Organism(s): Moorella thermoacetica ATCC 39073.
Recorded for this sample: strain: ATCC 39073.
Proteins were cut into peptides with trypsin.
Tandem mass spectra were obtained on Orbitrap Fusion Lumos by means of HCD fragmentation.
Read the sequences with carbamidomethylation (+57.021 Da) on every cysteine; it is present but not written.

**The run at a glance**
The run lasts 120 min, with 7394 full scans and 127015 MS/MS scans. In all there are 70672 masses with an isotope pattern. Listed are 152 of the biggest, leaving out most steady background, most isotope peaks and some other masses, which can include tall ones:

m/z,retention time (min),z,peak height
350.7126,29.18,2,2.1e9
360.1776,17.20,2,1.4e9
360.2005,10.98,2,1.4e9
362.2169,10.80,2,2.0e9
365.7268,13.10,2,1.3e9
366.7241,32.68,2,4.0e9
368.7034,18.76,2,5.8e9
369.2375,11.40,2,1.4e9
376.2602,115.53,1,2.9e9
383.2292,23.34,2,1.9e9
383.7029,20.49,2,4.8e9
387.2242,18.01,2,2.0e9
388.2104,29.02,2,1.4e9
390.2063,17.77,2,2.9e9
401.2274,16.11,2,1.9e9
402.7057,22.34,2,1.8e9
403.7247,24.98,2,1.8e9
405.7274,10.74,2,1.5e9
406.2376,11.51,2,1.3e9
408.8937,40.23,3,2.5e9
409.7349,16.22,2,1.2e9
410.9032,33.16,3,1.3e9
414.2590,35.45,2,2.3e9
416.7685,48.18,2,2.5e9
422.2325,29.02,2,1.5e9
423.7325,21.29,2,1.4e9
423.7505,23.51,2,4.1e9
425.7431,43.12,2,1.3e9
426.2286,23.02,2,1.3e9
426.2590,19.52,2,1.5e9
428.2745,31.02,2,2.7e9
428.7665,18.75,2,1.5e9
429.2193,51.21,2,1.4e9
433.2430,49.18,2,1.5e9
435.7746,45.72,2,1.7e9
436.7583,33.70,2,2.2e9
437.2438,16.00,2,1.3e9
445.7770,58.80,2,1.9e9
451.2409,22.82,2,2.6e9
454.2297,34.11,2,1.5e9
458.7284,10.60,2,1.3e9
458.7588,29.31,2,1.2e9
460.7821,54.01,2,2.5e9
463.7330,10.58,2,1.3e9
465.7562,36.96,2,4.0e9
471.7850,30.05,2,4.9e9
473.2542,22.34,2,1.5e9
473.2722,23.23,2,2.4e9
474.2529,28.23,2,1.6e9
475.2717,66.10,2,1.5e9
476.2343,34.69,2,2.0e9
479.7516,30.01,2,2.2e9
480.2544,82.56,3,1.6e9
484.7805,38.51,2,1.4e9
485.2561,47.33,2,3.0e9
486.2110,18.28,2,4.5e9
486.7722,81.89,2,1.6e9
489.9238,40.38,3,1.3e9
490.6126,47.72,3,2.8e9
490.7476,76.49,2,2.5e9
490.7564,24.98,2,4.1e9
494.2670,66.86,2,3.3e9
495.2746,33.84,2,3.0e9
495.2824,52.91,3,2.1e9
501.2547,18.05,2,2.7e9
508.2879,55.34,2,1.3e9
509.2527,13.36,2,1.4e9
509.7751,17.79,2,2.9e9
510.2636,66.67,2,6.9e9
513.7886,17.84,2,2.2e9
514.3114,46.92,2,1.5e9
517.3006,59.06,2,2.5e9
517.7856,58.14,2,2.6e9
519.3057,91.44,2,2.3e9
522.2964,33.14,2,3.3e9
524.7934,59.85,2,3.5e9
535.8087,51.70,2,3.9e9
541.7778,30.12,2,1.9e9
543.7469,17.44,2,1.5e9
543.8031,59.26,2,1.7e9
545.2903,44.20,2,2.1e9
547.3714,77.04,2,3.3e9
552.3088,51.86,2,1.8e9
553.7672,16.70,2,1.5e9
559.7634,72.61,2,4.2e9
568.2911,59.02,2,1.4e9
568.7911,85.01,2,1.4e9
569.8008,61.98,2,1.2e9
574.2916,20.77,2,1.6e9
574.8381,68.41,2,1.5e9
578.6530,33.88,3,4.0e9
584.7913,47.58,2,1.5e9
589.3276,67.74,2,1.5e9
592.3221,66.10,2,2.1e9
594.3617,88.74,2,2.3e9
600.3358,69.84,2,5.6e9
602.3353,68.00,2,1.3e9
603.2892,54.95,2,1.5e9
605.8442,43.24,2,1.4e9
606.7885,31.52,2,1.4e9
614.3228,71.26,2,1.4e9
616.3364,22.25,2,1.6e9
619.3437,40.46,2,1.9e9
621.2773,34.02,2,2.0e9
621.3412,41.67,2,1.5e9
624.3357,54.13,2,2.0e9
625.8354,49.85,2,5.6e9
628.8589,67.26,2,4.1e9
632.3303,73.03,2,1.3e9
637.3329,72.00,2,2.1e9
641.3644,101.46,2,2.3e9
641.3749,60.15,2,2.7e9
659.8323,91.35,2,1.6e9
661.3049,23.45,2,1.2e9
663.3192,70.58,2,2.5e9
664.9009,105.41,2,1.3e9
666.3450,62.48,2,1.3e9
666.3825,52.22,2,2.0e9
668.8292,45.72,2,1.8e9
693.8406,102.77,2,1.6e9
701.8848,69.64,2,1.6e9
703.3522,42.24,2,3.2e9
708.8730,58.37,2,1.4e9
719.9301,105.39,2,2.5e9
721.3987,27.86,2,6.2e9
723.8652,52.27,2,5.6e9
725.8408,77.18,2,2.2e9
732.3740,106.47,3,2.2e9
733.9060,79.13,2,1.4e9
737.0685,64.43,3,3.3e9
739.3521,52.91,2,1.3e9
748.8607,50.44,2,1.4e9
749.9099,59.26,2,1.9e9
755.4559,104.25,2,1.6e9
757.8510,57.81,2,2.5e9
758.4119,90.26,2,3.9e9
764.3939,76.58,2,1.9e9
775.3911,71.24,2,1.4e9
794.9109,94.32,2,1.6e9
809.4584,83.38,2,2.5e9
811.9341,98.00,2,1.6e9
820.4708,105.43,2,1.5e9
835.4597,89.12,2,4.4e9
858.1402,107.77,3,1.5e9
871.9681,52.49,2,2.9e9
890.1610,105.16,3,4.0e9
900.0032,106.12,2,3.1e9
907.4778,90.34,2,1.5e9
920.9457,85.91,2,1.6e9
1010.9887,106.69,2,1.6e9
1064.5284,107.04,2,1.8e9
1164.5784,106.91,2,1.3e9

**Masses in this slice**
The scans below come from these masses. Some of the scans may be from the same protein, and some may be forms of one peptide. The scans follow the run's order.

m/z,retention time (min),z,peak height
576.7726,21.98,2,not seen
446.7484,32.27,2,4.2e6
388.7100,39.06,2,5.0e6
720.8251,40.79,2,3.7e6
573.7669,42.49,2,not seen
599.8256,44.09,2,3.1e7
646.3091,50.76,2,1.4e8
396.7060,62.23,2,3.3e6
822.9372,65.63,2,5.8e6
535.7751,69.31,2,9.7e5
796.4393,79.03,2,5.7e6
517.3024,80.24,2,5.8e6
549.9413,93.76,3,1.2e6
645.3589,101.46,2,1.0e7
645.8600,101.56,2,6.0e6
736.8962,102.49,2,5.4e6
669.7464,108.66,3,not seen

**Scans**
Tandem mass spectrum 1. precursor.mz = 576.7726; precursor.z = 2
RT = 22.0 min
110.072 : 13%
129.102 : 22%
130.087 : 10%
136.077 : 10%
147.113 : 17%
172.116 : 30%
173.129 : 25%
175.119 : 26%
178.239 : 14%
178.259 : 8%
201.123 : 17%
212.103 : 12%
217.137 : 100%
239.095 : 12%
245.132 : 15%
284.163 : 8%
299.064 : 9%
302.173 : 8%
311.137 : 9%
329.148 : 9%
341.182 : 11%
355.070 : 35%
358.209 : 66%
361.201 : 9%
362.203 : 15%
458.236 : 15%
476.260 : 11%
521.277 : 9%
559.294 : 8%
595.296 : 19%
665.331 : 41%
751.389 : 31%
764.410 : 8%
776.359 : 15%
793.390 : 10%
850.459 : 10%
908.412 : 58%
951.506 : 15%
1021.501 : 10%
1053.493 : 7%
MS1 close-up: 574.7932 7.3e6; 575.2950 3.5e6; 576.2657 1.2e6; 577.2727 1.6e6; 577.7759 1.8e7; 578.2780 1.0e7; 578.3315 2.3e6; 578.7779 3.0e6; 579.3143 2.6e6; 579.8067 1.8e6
Peak annotations:
* 147.113 = y1 +K
* 358.209 = y3 +PN
* 521.277 = y4 +Y
* 665.331 = y6 +GS
* 793.390 = y7 +Q
* 908.412 = y8 +D
* 1021.501 = y9 +I
* 245.132 = b2 +MI
* 129.102 = y1-H2O
* 130.087 = y1-NH3
* 341.182 = y3-NH3
* 776.359 = y7-NH3
* 217.137 = a2
* 212.103 = int PN
* 136.077 = immonium Y
Hits:
1. MIDQGSYPNK (0.99)
Protein: PilT protein-like protein (Moth_0679, Q2RKN6)
Probably mixed in: SLTVGVHGPER (2+), giving y1 175.119, b2 201.123, b3 302.173, y4 458.236, y5 595.296, y7 751.389, y8 850.459, y9 951.506

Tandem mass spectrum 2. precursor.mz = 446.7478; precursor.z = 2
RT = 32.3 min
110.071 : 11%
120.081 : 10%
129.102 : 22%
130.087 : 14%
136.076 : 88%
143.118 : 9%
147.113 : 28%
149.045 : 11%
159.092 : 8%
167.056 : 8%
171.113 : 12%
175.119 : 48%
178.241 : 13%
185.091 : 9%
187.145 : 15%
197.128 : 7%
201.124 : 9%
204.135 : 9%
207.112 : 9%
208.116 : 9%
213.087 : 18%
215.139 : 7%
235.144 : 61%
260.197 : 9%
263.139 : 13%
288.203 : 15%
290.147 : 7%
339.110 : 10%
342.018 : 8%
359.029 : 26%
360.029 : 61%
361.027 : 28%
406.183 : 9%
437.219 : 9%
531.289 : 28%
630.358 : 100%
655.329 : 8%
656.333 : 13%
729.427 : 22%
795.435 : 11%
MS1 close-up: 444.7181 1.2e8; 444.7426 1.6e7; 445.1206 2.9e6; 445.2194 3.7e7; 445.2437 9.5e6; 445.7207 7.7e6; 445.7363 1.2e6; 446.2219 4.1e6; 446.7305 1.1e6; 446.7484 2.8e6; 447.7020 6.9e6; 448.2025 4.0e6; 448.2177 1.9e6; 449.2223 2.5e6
Peak annotations:
* 175.119 = y1 +R
* 288.203 = y2 +L
* 531.289 = y4 +NE
* 630.358 = y5 +V
* 729.427 = y6 +V
* 263.139 = b2 +YV
* 235.144 = a2
* 136.076 = immonium Y
Hits:
1. YVVNELR (0.99)
Protein: Pyruvate ferredoxin oxidoreductase, alpha subunit (Moth_0378, Q2RLH7)

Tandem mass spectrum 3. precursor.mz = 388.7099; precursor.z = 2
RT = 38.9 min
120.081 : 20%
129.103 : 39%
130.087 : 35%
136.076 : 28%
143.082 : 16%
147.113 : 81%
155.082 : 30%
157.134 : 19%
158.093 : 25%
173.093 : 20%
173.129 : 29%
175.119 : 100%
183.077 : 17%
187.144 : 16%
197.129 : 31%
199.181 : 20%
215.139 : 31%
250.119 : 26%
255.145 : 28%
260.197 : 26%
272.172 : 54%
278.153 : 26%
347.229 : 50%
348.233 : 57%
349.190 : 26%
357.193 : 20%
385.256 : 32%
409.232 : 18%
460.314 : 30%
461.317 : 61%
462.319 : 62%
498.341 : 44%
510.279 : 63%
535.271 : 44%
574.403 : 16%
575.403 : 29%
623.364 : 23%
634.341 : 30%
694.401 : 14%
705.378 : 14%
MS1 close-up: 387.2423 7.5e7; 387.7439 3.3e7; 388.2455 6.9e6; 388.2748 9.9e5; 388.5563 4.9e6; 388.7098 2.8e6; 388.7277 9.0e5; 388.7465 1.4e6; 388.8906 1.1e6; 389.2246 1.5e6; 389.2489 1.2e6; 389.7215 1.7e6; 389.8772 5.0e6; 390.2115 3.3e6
Peak annotations:
* 147.113 = y1 +K
* 278.153 = y2 +M
* 349.190 = y3 +A
* 535.271 = y4 +W
* 634.341 = y5 +V
* 705.378 = y6 +A
* 143.082 = b2 +AA
* 129.103 = y1-H2O
* 130.087 = y1-NH3
* 357.193 = int AVW
Hits:
1. AAVWAMK (0.99)
Protein: PilT protein-like protein (Moth_0679, Q2RKN6)
Probably mixed in: ELLNAITHPR (3+), giving y1 175.119, y2 272.172, y3 409.232, y4 510.279, y5 623.364, y6 694.401

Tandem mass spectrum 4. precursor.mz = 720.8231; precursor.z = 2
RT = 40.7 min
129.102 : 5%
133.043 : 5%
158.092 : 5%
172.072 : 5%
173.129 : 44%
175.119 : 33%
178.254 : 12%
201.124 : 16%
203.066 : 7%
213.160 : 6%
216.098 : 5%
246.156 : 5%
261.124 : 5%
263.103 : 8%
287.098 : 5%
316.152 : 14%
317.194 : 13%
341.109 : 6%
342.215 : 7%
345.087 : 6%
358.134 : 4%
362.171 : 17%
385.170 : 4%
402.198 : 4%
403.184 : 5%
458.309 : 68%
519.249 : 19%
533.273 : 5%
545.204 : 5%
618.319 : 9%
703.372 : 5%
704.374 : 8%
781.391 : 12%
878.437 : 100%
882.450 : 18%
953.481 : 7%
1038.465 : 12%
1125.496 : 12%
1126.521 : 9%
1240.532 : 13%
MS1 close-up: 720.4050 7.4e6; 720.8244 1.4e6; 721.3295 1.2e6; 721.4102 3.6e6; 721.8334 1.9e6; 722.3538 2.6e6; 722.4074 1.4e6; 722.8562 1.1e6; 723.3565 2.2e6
Peak annotations: no ion series assigned
Hits: unidentified

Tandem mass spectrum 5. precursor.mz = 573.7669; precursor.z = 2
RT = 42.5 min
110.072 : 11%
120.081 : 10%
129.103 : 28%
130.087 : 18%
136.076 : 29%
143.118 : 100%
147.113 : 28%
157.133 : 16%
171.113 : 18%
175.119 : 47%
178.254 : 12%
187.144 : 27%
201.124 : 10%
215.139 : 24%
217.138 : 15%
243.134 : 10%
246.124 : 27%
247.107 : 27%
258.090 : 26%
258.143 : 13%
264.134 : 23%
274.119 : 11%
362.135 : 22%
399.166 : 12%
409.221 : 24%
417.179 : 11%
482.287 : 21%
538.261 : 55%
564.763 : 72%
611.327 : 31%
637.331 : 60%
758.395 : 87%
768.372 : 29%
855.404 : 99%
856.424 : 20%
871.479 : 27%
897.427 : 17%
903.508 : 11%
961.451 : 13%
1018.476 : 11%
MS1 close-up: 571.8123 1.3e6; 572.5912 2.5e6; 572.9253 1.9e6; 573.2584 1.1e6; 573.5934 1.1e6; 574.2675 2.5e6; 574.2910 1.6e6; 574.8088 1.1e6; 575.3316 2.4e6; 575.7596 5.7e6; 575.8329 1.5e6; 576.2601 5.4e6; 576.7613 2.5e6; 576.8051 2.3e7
Peak annotations:
* 175.119 = y1 +R
* 409.221 = y3 +AY
* 538.261 = y4 +E
* 637.331 = y5 +V
* 768.372 = y6 +M
* 855.404 = y7 +S
* 1018.476 = y8 +Y
* 274.119 = b2-H2O
* 362.135 = b3-NH3
* 264.134 = a2
* 564.763 = precursor-H2O++
* 136.076 = immonium Y
Hits:
1. QYSMVEAYR (0.99)
Protein: Pyruvate ferredoxin oxidoreductase, alpha subunit (Moth_0378, Q2RLH7)

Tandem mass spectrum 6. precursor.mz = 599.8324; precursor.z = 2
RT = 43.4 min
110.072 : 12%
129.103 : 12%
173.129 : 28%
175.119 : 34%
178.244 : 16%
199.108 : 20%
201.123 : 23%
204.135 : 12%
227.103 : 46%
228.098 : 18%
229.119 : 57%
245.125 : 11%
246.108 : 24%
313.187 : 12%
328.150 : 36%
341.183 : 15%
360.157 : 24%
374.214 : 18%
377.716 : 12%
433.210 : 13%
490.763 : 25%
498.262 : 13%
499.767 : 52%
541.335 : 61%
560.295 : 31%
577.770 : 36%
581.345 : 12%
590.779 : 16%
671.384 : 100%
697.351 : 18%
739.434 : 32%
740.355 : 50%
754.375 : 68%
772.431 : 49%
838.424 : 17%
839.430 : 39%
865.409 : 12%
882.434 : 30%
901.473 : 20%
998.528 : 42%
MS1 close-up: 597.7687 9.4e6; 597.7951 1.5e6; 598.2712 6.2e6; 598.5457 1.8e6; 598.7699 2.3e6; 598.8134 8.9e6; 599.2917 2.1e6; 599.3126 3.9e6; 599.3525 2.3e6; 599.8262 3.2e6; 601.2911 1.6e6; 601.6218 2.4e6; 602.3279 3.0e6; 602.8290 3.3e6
Peak annotations:
* 541.335 = y5
* 739.434 = y7 +PT
* 229.119 = b2 +VE
* 360.157 = b3 +M
* 754.375 = b7
* 129.103 = y1-H2O
* 313.187 = y6-NH3++
* 201.123 = a2
Hits:
1. VEMVPTPPVTK picked at isotope +1 (0.99)
Protein: DUF2229 domain-containing protein (Moth_1742, Q2RHP6)

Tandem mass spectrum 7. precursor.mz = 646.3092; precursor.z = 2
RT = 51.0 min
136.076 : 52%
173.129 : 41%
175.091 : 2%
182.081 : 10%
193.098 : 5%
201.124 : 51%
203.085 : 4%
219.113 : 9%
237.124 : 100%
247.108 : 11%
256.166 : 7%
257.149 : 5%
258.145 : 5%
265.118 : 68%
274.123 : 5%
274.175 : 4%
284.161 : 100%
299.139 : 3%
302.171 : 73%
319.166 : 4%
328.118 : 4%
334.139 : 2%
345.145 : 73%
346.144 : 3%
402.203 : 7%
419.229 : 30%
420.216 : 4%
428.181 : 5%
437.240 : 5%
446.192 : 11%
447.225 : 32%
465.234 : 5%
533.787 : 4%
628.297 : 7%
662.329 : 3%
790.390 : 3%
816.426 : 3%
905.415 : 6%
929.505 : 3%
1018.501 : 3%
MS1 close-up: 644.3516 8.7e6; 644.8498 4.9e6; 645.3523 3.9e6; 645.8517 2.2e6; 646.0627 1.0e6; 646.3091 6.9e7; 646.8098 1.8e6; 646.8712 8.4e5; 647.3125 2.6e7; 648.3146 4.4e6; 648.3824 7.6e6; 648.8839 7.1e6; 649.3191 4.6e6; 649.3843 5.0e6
Peak annotations:
* 662.329 = y6
* 790.390 = y7 +Q
* 905.415 = y8 +D
* 1018.501 = y9 +L
* 203.085 = b2 +MA
* 274.123 = b3 +A
* 175.091 = a2
Hits:
1. MAALDQGEAMVR (0.90)
Protein: DUF2229 domain-containing protein (Moth_1742, Q2RHP6)

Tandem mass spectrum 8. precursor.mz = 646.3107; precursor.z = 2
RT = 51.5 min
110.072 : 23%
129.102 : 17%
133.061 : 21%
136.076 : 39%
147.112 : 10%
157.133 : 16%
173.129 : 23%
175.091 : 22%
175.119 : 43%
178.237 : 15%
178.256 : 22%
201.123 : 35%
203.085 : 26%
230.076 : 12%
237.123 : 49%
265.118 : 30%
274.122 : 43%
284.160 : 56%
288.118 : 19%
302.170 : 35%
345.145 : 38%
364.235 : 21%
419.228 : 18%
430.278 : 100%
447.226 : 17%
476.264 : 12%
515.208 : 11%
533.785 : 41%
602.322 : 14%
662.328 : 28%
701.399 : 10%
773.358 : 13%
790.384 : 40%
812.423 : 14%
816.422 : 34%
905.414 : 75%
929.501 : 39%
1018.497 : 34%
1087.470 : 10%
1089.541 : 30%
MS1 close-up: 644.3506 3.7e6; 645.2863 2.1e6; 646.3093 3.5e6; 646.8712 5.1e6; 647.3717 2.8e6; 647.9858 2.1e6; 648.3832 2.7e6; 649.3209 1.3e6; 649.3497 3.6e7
Same precursor as scan 7 and at about the same time. Recurring here: scan 7's b2, b3, y6, y7, y8 and y9.
Peak annotations:
* 175.119 = y1 +R
* 476.264 = y4 +AMV
* 662.328 = y6 +GE
* 790.384 = y7 +Q
* 905.414 = y8 +D
* 1018.497 = y9 +L
* 1089.541 = y10 +A
* 203.085 = b2 +MA
* 274.122 = b3 +A
* 773.358 = y7-NH3
* 175.091 = a2
Hits:
1. MAALDQGEAMVR (0.99)
Protein: DUF2229 domain-containing protein (Moth_1742, Q2RHP6)

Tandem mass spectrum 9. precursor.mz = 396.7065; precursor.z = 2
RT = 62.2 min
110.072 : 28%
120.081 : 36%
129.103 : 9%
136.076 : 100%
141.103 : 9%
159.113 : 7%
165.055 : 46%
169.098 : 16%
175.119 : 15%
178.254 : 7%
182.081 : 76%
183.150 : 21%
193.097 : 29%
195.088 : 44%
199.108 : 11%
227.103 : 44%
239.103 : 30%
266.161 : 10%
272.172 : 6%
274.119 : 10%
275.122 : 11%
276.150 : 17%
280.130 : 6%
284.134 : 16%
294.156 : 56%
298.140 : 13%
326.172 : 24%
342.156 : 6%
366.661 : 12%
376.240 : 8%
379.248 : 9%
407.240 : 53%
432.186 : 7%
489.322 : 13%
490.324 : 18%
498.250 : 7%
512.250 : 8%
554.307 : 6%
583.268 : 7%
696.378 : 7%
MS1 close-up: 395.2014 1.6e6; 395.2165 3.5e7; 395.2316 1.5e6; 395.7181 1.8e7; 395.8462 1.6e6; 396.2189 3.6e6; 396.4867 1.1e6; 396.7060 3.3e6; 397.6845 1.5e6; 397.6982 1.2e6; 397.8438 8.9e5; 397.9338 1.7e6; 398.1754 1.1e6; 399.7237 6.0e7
Peak annotations:
* 182.081 = y1 +Y
* 239.103 = y2 +G
* 195.088 = b2 +HG
* 294.156 = b3 +V
* 407.240 = b4 +L
* 554.307 = b5 +F
* 266.161 = a3
* 379.248 = a4
* 110.072 = immonium H
* 120.081 = immonium F
* 136.076 = immonium Y
Hits:
1. HGVLFGY (0.98)
Protein: DUF2229 domain-containing protein (Moth_1742, Q2RHP6)

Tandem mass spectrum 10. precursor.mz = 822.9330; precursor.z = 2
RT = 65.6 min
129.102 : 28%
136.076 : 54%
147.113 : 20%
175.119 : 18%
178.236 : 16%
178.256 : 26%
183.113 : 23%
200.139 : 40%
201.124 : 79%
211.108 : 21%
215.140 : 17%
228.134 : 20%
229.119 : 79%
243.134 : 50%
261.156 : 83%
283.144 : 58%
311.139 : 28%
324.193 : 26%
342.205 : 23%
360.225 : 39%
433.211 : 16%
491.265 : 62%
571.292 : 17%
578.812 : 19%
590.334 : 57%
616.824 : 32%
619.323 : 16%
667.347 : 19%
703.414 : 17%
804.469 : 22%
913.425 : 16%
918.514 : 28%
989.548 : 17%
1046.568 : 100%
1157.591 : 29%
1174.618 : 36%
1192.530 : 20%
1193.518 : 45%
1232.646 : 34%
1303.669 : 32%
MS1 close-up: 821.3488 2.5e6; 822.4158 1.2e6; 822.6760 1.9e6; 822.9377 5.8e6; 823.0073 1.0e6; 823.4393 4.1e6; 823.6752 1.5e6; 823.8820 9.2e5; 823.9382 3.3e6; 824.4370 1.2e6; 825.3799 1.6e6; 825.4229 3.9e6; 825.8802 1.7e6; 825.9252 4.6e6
Peak annotations:
* 147.113 = y1 +K
* 261.156 = y3 +GG
* 360.225 = y4 +V
* 491.265 = y5 +M
* 590.334 = y6 +V
* 703.414 = y7 +I
* 804.469 = y8 +T
* 918.514 = y9 +N
* 989.548 = y10 +A
* 1046.568 = y11 +G
* 1174.618 = y12 +Q
* 1303.669 = y13 +E
* 229.119 = b2 +EV
* 342.205 = b3 +L
* 129.102 = y1-H2O
* 1157.591 = y12-NH3
* 578.812 = y12-H2O++
* 211.108 = b2-H2O
* 324.193 = b3-H2O
* 201.124 = a2
* 215.140 = int TI
* 243.134 = int LE
Hits:
1. EVLEQGANTIVMVGGK (0.99)
Protein: DUF2229 domain-containing protein (Moth_1742, Q2RHP6)

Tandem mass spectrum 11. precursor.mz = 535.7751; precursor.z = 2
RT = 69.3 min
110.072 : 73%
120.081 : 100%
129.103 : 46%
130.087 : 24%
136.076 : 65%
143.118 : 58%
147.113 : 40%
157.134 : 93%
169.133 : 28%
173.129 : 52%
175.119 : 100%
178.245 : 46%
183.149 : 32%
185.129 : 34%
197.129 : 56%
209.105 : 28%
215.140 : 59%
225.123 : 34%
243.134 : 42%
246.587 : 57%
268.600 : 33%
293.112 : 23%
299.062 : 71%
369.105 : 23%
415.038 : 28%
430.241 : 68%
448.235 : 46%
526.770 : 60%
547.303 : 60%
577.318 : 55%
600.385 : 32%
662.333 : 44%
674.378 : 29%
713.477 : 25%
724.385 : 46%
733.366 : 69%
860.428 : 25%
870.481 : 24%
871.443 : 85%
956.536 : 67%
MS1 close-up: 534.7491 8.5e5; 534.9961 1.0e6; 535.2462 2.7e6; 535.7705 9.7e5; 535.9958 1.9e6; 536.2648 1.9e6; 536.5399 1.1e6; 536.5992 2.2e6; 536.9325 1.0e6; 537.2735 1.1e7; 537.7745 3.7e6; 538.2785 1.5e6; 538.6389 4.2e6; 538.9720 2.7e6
Peak annotations:
* 175.119 = y1 +R
* 430.241 = y4 +PAS
* 577.318 = y5 +F
* 724.385 = y6 +F
* 871.443 = y7 +F
* 526.770 = precursor-H2O++
* 120.081 = immonium F
Hits:
1. QAFFFPASR (0.99)
Protein: DUF2229 domain-containing protein (Moth_1742, Q2RHP6)

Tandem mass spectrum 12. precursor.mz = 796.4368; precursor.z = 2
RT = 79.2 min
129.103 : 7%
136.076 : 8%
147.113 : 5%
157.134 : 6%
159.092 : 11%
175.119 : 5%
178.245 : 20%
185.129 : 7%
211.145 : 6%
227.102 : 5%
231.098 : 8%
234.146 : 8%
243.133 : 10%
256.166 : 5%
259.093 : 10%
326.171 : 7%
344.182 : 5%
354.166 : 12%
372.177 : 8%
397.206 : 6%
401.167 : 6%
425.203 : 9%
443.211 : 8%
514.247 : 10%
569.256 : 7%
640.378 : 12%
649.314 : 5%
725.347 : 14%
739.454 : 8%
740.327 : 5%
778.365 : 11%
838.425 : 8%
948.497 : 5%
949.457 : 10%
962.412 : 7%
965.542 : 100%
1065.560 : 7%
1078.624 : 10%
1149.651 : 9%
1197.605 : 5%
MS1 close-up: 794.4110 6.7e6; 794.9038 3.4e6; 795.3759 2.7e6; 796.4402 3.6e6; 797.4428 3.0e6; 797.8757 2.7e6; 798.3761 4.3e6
Peak annotations:
* 175.119 = y1 +R
* 640.378 = y6
* 739.454 = y7 +V
* 965.542 = y9 +PE
* 1078.624 = y10 +I
* 1149.651 = y11 +A
* 259.093 = b2 +EE
* 372.177 = b3 +L
* 443.211 = b4 +A
* 514.247 = b5 +A
* 354.166 = b3-H2O
* 425.203 = b4-H2O
* 231.098 = a2
* 344.182 = a3
* 211.145 = int IP
* 227.102 = int PE
* 243.133 = int EL
* 256.166 = int LAA
* 326.171 = int PEV
* 397.206 = int EVPA
Hits:
1. EELAAIPEVPASPLR (0.99)
Protein: DUF2229 domain-containing protein (Moth_1742, Q2RHP6)
Probably mixed in: LATELVQLGVGYDSK (2+), giving y1 147.113, b2 185.129, y2 234.146, y5 569.256, y7 725.347, y8 838.425, y10 1065.560

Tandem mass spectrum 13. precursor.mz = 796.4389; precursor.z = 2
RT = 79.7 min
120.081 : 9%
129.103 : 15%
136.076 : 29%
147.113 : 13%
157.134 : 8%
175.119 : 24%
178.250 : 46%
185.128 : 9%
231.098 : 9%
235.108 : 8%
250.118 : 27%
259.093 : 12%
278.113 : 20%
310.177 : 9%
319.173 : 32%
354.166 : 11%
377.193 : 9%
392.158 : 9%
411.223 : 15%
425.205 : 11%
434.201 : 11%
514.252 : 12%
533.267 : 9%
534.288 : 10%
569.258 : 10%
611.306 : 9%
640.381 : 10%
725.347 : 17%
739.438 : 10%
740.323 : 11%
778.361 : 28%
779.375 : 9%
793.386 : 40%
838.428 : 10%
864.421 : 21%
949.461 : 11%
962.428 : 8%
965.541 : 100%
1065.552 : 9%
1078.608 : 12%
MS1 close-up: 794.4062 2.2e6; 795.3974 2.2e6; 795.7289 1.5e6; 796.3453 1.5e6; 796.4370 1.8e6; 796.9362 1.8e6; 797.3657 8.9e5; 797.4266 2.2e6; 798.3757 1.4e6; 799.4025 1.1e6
Same precursor as scan 12. Recurring here: scan 12's b2, b5, y1, y6 and y9.
Peak annotations:
* 175.119 = y1 +R
* 640.381 = y6
* 965.541 = y9 +PEV
* 259.093 = b2 +EE
* 514.252 = b5 +LAA
* 354.166 = b3-H2O
* 425.205 = b4-H2O
* 231.098 = a2
* 411.223 = int AIPE
Hits:
1. EELAAIPEVPASPLR (0.90)
Protein: DUF2229 domain-containing protein (Moth_1742, Q2RHP6)
Probably mixed in: LATELVQLGVGYDSK (2+), giving y1 147.113, b2 185.128, y5 569.258, y7 725.347, y8 838.428, y10 1065.552

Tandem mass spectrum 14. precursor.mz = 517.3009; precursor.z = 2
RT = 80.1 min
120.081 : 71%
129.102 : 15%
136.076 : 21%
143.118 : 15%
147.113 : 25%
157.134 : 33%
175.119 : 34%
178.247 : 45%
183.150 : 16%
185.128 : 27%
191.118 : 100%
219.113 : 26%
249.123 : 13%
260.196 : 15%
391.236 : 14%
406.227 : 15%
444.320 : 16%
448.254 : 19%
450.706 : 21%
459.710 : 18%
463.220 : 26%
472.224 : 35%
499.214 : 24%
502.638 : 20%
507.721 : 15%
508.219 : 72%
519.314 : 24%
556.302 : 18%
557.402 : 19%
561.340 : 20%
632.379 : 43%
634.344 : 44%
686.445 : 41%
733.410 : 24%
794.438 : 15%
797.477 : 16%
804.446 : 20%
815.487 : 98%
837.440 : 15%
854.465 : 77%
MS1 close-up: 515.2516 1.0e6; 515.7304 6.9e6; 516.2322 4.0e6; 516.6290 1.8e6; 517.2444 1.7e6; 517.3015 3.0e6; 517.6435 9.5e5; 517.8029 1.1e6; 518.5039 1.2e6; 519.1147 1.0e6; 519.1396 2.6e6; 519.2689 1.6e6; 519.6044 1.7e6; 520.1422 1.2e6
Peak annotations:
* 147.113 = y1 +K
* 260.196 = y2 +I
* 444.320 = y4 +LA
* 557.402 = y5 +L
* 686.445 = y6 +E
* 815.487 = y7 +E
* 219.113 = b2 +AF
* 129.102 = y1-H2O
* 797.477 = y7-H2O
* 191.118 = a2
* 120.081 = immonium F
Hits:
1. AFEELLAIK (0.99)
Protein: Pyruvate ferredoxin oxidoreductase, alpha subunit (Moth_0378, Q2RLH7)

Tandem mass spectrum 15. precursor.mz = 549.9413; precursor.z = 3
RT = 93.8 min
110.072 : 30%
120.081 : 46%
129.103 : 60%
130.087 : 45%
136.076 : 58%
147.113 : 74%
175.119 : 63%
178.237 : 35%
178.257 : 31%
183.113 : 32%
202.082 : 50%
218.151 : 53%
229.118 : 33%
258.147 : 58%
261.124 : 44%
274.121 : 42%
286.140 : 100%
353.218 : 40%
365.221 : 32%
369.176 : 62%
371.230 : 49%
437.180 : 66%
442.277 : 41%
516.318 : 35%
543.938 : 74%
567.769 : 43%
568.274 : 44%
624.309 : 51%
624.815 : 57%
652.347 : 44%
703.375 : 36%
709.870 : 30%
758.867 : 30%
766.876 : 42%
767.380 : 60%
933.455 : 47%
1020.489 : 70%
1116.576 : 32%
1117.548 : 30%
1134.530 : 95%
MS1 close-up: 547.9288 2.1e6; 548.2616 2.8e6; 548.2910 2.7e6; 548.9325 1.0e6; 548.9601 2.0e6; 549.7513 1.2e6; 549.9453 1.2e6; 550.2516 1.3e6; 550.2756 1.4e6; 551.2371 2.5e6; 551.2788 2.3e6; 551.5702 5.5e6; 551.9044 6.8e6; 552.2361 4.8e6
Peak annotations:
* 147.113 = y1 +K
* 218.151 = y2 +A
* 129.103 = y1-H2O
* 130.087 = y1-NH3
* 258.147 = y5-H2O++
* 274.121 = b3-H2O
* 543.938 = precursor-H2O+++
* 120.081 = immonium F
* 136.076 = immonium Y
Hits:
1. AYGKNFDRYVESAK (0.25)
2. LLDGNGAAAEAMRMAR picked at isotope +1 (0.25)
3. something unlisted (0.50)
Another sequence also explains some of the peaks.

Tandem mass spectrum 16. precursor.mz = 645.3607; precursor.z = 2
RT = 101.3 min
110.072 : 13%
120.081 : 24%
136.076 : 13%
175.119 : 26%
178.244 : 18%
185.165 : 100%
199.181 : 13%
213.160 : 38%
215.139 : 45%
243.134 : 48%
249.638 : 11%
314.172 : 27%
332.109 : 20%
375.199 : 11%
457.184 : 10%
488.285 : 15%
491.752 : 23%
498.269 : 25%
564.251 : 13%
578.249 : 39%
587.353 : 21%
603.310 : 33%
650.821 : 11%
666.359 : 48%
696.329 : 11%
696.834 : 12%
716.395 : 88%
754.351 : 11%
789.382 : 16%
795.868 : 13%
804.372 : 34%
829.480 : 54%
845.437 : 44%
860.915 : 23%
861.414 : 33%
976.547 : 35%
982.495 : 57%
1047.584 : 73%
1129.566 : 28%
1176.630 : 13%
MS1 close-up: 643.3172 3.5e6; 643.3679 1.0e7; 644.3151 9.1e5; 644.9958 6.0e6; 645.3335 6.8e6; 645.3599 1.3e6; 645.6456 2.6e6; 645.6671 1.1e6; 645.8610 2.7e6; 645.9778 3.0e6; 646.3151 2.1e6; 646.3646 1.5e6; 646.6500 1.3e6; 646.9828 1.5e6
Peak annotations:
* 175.119 = y1 +R
* 375.199 = y3 +AE
* 488.285 = y4 +L
* 587.353 = y5 +V
* 716.395 = y6 +E
* 829.480 = y7 +L
* 976.547 = y8 +F
* 1047.584 = y9 +A
* 1176.630 = y10 +E
* 243.134 = b2 +LE
* 314.172 = b3 +A
* 215.139 = a2
* 185.165 = int VL-CO
* 213.160 = int VL
* 120.081 = immonium F
Hits:
1. LEAFLEVLAER (0.99)
Protein: DUF2229 domain-containing protein (Moth_1742, Q2RHP6)

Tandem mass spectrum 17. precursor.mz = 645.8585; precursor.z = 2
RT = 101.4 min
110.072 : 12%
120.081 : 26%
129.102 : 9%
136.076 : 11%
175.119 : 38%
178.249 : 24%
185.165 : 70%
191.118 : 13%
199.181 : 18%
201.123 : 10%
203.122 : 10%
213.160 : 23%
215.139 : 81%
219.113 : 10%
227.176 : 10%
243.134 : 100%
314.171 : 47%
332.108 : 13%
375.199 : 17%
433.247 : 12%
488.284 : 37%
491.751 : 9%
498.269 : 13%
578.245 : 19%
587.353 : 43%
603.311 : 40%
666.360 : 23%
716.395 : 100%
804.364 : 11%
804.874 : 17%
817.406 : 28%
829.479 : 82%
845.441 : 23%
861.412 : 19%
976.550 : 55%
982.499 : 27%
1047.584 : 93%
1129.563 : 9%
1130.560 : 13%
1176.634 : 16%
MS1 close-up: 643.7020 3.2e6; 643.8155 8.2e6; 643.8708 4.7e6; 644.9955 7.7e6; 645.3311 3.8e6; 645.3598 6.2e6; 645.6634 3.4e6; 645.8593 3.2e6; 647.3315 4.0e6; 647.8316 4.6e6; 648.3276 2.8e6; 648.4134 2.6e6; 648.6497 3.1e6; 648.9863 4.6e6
Peak annotations:
* 175.119 = y1 +R
* 375.199 = y3 +AE
* 488.284 = y4 +L
* 587.353 = y5 +V
* 716.395 = y6 +E
* 829.479 = y7 +L
* 976.550 = y8 +F
* 1047.584 = y9 +A
* 1176.634 = y10 +E
* 243.134 = b2 +LE
* 314.171 = b3 +A
* 215.139 = a2
* 185.165 = int VL-CO
* 191.118 = int AF-CO
* 213.160 = int VL
* 219.113 = int AF
* 120.081 = immonium F
Hits:
1. LEAFLEVLAER picked at isotope +1 (0.99)
Protein: DUF2229 domain-containing protein (Moth_1742, Q2RHP6)

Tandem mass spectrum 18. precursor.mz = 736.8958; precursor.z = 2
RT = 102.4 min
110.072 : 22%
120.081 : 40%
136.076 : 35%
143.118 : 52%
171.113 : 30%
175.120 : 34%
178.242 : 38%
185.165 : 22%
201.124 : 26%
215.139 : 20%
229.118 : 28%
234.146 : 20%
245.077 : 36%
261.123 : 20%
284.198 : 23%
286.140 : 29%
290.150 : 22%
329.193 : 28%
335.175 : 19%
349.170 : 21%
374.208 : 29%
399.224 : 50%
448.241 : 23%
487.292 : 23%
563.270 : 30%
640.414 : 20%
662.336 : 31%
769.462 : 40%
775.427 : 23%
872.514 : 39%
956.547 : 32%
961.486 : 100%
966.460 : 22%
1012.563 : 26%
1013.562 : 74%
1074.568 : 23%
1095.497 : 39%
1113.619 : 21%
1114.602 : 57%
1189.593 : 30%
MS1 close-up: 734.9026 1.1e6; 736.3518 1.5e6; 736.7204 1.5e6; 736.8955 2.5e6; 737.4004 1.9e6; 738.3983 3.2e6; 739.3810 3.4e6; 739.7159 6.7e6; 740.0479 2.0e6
Peak annotations:
* 234.146 = y2 +SK
* 349.170 = y3 +D
* 448.241 = y4 +V
* 563.270 = y5 +D
* 662.336 = y6 +V
* 775.427 = y7 +I
* 961.486 = y9 +GE
* 1074.568 = y10 +I
* 1189.593 = y11 +D
* 171.113 = b2 +GI
* 284.198 = b3 +L
* 399.224 = b4 +D
* 143.118 = a2
* 286.140 = int DIG
Hits:
1. GILDIGEIVDVDSK (0.99)
Protein: PilT protein-like protein (Moth_0679, Q2RKN6)

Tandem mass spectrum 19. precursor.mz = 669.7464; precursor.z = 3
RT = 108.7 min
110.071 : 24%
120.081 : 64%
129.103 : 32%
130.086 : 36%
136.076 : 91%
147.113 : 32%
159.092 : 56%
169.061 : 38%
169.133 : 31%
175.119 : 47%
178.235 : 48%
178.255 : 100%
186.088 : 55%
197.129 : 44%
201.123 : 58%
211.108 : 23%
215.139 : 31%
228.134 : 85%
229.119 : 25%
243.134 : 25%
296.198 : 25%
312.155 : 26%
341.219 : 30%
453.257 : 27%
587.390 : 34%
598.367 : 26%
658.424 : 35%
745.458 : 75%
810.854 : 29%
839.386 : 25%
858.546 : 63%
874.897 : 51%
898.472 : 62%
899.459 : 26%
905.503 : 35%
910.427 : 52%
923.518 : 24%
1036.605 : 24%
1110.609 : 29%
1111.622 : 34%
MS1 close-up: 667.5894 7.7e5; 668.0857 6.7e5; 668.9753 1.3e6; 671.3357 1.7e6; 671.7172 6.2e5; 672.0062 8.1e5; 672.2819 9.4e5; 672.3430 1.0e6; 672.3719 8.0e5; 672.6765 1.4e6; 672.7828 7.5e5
Peak annotations:
* 175.119 = y1 +R
* 587.390 = y5
* 658.424 = y6 +A
* 745.458 = y7 +S
* 858.546 = y8 +L
* 923.518 = b10
* 1036.605 = b11 +L
* 905.503 = b10-H2O
Hits:
1. LPDAIVAATALLLSAVLVTR (0.90)
Protein: PilT protein-like protein (Moth_0679, Q2RKN6)

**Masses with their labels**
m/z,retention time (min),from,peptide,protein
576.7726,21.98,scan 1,MIDQGSYPNK,PilT protein-like protein (Q2RKN6)
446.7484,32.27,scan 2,YVVNELR,"Pyruvate ferredoxin oxidoreductase, alpha subunit (Q2RLH7)"
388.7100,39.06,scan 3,AAVWAMK,PilT protein-like protein (Q2RKN6)
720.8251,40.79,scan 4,unassigned,-
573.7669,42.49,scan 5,QYSMVEAYR,"Pyruvate ferredoxin oxidoreductase, alpha subunit (Q2RLH7)"
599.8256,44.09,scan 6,VEMVPTPPVTK picked at isotope +1,DUF2229 domain-containing protein (Q2RHP6)
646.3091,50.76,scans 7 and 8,MAALDQGEAMVR,DUF2229 domain-containing protein (Q2RHP6)
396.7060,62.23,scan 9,HGVLFGY,DUF2229 domain-containing protein (Q2RHP6)
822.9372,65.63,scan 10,EVLEQGANTIVMVGGK,DUF2229 domain-containing protein (Q2RHP6)
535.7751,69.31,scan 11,QAFFFPASR,DUF2229 domain-containing protein (Q2RHP6)
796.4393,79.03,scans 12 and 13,EELAAIPEVPASPLR,DUF2229 domain-containing protein (Q2RHP6)
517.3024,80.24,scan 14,AFEELLAIK,"Pyruvate ferredoxin oxidoreductase, alpha subunit (Q2RLH7)"
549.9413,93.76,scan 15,AYGKNFDRYVESAK (only a guess),-
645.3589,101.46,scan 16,LEAFLEVLAER,DUF2229 domain-containing protein (Q2RHP6)
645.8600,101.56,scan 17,LEAFLEVLAER picked at isotope +1,DUF2229 domain-containing protein (Q2RHP6)
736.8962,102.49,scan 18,GILDIGEIVDVDSK,PilT protein-like protein (Q2RKN6)
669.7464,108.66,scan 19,LPDAIVAATALLLSAVLVTR,PilT protein-like protein (Q2RKN6)

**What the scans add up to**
- Scans 1, 3, 18 and 19: 4 peptides of PilT protein-like protein (Moth_0679, Q2RKN6). These scans cover residues 1-10, 27-33, 68-81 and 103-122 of its 158 residues.
- Scans 2, 5 and 14: 3 peptides of Pyruvate ferredoxin oxidoreductase, alpha subunit (Moth_0378, Q2RLH7). These scans cover residues 250-258, 278-284 and 369-377 of its 405 residues.
- Scans 6, 7, 8, 9, 10, 11, 12, 13, 16 and 17: 7 peptides of DUF2229 domain-containing protein (Moth_1742, Q2RHP6). These scans cover residues 337-345, 372-382, 409-424, 492-503, 544-558, 699-709 and 721-727 of its 727 residues.